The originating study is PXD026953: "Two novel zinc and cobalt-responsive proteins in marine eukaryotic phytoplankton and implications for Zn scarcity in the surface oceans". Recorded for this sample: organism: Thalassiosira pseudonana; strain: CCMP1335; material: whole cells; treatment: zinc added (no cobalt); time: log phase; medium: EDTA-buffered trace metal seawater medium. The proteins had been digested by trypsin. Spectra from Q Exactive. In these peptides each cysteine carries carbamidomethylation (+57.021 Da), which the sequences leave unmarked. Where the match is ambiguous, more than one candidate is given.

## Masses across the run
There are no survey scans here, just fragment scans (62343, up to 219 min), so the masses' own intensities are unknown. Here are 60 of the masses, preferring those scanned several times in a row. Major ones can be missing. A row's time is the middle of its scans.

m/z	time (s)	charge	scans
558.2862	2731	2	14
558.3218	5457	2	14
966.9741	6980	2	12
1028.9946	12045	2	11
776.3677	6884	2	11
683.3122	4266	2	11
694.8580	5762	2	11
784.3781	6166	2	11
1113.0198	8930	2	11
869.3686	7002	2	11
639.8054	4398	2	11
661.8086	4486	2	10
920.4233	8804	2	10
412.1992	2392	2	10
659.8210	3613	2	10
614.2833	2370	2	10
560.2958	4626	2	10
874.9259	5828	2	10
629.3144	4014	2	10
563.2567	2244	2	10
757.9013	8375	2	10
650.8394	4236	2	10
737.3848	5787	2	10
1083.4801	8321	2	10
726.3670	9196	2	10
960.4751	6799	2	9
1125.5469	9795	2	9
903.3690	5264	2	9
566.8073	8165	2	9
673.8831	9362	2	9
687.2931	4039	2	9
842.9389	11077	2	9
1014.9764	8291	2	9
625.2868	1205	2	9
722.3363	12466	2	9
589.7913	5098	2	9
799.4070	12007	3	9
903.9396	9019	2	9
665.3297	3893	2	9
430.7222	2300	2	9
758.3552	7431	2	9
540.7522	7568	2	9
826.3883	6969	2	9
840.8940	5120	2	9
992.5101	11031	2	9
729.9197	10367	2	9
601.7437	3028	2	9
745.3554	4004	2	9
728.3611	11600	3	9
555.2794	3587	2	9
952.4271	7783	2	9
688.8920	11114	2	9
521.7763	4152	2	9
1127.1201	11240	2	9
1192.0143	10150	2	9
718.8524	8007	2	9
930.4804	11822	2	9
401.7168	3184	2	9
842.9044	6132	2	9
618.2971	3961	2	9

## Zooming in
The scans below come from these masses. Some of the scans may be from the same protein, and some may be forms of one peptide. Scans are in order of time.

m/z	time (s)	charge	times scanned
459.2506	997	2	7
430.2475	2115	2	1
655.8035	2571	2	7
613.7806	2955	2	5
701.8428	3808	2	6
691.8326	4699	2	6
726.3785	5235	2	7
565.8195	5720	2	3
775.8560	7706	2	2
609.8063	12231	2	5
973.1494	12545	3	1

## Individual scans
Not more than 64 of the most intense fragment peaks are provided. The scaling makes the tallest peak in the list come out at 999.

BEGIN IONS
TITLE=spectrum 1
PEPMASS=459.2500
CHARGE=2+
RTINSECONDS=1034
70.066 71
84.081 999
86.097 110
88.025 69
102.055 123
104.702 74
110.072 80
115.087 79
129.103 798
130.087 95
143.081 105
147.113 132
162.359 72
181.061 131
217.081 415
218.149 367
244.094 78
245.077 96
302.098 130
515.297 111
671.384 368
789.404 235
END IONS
Assignments: -
Rank 1: unassigned

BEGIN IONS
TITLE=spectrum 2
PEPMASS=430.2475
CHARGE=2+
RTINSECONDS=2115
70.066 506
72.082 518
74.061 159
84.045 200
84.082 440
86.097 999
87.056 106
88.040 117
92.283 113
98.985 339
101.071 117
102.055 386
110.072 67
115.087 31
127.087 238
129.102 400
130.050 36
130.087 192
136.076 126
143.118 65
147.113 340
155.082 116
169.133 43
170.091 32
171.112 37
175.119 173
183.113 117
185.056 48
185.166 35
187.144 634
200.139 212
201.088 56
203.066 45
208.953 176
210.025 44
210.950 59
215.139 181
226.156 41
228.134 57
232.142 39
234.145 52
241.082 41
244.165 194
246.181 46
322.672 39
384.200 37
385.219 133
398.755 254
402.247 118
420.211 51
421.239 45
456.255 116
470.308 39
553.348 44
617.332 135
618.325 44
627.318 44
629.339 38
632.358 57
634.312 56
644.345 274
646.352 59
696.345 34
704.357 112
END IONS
Assignments: -
Rank 1: no confident match

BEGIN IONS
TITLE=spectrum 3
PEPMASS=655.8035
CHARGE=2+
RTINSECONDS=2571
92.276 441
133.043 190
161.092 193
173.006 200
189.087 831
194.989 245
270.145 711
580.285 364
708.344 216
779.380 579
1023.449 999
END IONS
Assignments:
580.29,y4
708.34,y5
779.38,y6
1023.45,y8
189.09,b2
270.15,b3-H2O
161.09,a2
Rank 1: STVDEAQQNYR
Match confidence: firm
Protein: glutamate synthase (ferredoxin) (glsF, B8CE01, Thalassiosira pseudonana)

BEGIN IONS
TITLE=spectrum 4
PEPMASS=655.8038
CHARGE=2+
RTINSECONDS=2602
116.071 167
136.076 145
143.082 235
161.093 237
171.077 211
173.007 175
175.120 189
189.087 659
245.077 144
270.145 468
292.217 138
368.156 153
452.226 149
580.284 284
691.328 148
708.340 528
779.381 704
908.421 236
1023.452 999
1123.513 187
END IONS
Same precursor as scan 3. Shared peaks include scan 3's b2, y4, y5, y6 and y8.
Assignments:
175.12,y1
452.23,y3
580.28,y4
708.34,y5
779.38,y6
908.42,y7
1023.45,y8
189.09,b2
171.08,b2-H2O
270.15,b3-H2O
161.09,a2
245.08,internal-DE
136.08,immonium Y
Rank 1: STVDEAQQNYR
Match confidence: firm
Protein: glutamate synthase (ferredoxin) (glsF, B8CE01, Thalassiosira pseudonana)

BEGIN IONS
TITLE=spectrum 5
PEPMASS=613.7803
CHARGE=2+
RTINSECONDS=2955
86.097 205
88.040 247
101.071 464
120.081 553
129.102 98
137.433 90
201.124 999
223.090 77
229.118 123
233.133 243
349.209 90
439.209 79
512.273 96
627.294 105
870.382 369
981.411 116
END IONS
Assignments:
349.21,y3
512.27,y4
627.29,y5
870.38,y7
229.12,b2
129.10,y1-H2O
981.41,y8-NH3
88.04,a1
201.12,a2
86.10,immonium L/I
101.07,immonium Q
Rank 1: DLQNEDYTTK
Match confidence: firm
Protein: glutamate synthase (ferredoxin) (glsF, B8CE01, Thalassiosira pseudonana)

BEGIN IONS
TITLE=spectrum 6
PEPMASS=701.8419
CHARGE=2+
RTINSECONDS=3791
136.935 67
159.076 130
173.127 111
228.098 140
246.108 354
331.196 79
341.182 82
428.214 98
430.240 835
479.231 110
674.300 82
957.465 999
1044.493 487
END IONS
Assignments:
430.24,y4
957.47,y9
479.23,y9(2+)
1044.49,y10
159.08,b2
246.11,b3
228.10,b3-H2O
341.18,b4-H2O
428.21,b5-H2O
Rank 1: TGSISPSVEDPSAR
Match confidence: good
Protein: Methionine synthase (MHMT1, B8C9X1, Thalassiosira pseudonana)

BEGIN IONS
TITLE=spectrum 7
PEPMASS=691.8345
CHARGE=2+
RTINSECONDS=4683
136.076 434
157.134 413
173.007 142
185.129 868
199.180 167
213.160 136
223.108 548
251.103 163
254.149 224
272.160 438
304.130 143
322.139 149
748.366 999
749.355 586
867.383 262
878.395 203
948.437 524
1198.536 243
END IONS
Assignments:
748.37,y7
948.44,y9
1198.54,y11
185.13,b2
272.16,b3
254.15,b3-H2O
157.13,a2
223.11,internal-SY-CO
251.10,internal-SY
304.13,internal-ASY-H2O
322.14,internal-ASY
136.08,immonium Y
Rank 1: IASYAEPENGGFK
Match confidence: good
Protein: glutamate synthase (ferredoxin) (glsF, B8CE01, Thalassiosira pseudonana)

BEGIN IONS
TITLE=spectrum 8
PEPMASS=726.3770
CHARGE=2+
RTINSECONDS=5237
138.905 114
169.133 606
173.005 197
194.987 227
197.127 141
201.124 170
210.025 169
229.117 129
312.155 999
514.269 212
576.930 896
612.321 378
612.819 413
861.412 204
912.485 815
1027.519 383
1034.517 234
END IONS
Assignments:
514.27,y5
912.49,y9
1027.52,y10
612.32,y12(2+)
229.12,b2
201.12,a2
312.16,internal-PVD
612.82,y12(2+) isotope
Rank 1: EVPVDPSTLGPNAR
Match confidence: good
Protein: glutamate synthase (ferredoxin) (glsF, B8CE01, Thalassiosira pseudonana)

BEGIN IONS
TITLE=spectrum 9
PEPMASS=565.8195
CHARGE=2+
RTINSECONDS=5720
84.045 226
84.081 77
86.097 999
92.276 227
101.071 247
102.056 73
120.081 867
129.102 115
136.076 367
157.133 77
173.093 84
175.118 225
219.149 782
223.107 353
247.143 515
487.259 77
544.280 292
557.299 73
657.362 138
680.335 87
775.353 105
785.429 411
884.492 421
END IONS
Assignments:
175.12,y1
487.26,y4
544.28,y5
657.36,y6
785.43,y8
884.49,y9
247.14,b2
219.15,a2
557.30,parent-NH3(2+)
86.10,immonium L/I
120.08,immonium F
Rank 1: FVVGAIGPTNR
Match confidence: firm
Protein: Methionine synthase (MHMT1, B8C9X1, Thalassiosira pseudonana)

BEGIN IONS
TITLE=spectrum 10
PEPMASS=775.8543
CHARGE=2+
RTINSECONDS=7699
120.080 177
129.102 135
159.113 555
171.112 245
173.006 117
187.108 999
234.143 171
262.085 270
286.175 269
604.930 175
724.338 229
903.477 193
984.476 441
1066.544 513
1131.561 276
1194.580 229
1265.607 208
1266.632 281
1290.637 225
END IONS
Assignments:
724.34,y6
984.48,y8
1131.56,y9
262.09,b2
120.08,immonium F
Rank 1: NM[+15.9949]SAFFLYSNANR
Match confidence: good
Protein: HMG box domain-containing protein (CTEN210_01450, A0AAD3CHJ9, Chaetoceros tenuissimus)

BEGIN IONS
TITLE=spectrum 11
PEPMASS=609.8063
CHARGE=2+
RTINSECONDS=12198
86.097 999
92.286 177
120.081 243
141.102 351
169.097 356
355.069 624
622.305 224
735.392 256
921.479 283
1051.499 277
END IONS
Assignments:
622.31,y4
735.39,y5
921.48,y6
169.10,b2
141.10,a2
86.10,immonium L/I
120.08,immonium F
Rank 1: APEWINWFR
Match confidence: firm
Protein: Photosystem I light harvesting protein (lhcA, B8LE61, Thalassiosira pseudonana)

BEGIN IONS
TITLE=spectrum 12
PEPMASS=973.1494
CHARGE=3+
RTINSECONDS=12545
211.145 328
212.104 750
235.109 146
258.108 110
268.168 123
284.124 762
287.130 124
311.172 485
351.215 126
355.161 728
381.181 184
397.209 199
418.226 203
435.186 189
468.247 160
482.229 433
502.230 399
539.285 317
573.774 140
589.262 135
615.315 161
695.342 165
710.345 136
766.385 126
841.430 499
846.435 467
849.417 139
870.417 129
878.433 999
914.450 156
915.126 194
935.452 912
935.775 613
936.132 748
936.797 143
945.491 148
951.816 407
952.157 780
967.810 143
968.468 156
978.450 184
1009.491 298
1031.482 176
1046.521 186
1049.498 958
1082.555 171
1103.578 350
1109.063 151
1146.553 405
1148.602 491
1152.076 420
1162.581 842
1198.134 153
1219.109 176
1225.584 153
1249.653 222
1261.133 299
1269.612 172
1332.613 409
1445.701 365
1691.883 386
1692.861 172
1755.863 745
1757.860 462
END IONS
Assignments:
381.18,y3
482.23,y4
710.35,y6
1009.49,y9
1146.55,y10
573.77,y10(2+)
1332.61,y12
1445.70,y13
1755.86,y16
878.43,y16(2+)
1152.08,y21(2+)
1261.13,y23(2+)
935.45,y26(3+)
211.15,b2
268.17,b3
397.21,b4
468.25,b5
615.32,b6
849.42,b8
978.45,b9
1049.50,b10
1162.58,b11
945.49,y9-CH4SO
1082.56,y10-CH4SO
846.44,y16-CH4SO(2+)
1031.48,b10-H2O
951.82,parent-CH4SO(3+)
258.11,internal-GEA
284.12,internal-PGE
311.17,internal-PNV
355.16,internal-PGEA
435.19,internal-EAFS
502.23,internal-PGEAF
539.29,internal-PNVLD
589.26,internal-PGEAFS
952.16,parent-CH4SO(3+) isotope
Rank 1: IPGEAFSFEAIPNVLDAHDALLDTSM[+15.9949]K
Match confidence: firm
Protein: Photosystem I light harvesting protein (lhcA, B8LE61, Thalassiosira pseudonana)

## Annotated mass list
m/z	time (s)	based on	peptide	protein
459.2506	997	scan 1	not assigned	-
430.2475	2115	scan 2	not assigned	-
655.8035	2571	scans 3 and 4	STVDEAQQNYR	glsF
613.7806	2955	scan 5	DLQNEDYTTK	glsF
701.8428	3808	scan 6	TGSISPSVEDPSAR	MHMT1
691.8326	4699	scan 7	IASYAEPENGGFK	glsF
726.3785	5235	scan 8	EVPVDPSTLGPNAR	glsF
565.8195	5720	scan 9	FVVGAIGPTNR	MHMT1
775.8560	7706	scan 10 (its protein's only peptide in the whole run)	NM[+15.9949]SAFFLYSNANR	HMG box domain-containing protein (A0AAD3CHJ9) (rests on one peptide)
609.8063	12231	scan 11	APEWINWFR	lhcA
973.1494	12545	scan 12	IPGEAFSFEAIPNVLDAHDALLDTSM[+15.9949]K	lhcA

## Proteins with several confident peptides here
- Scans 3, 4, 5, 7 and 8: 4 peptides of glutamate synthase (ferredoxin) (glsF, B8CE01, Thalassiosira pseudonana). These scans cover residues 192-205, 288-297, 648-660 and 795-805 of its 1647 residues.
- Scans 6 and 9: 2 peptides of Methionine synthase (MHMT1, B8C9X1, Thalassiosira pseudonana). These scans cover residues 111-135 of its 1251 residues.
- Scans 11 and 12: 2 peptides of Photosystem I light harvesting protein (lhcA, B8LE61, Thalassiosira pseudonana). These scans cover residues 10-18 and 43-69 of its 145 residues.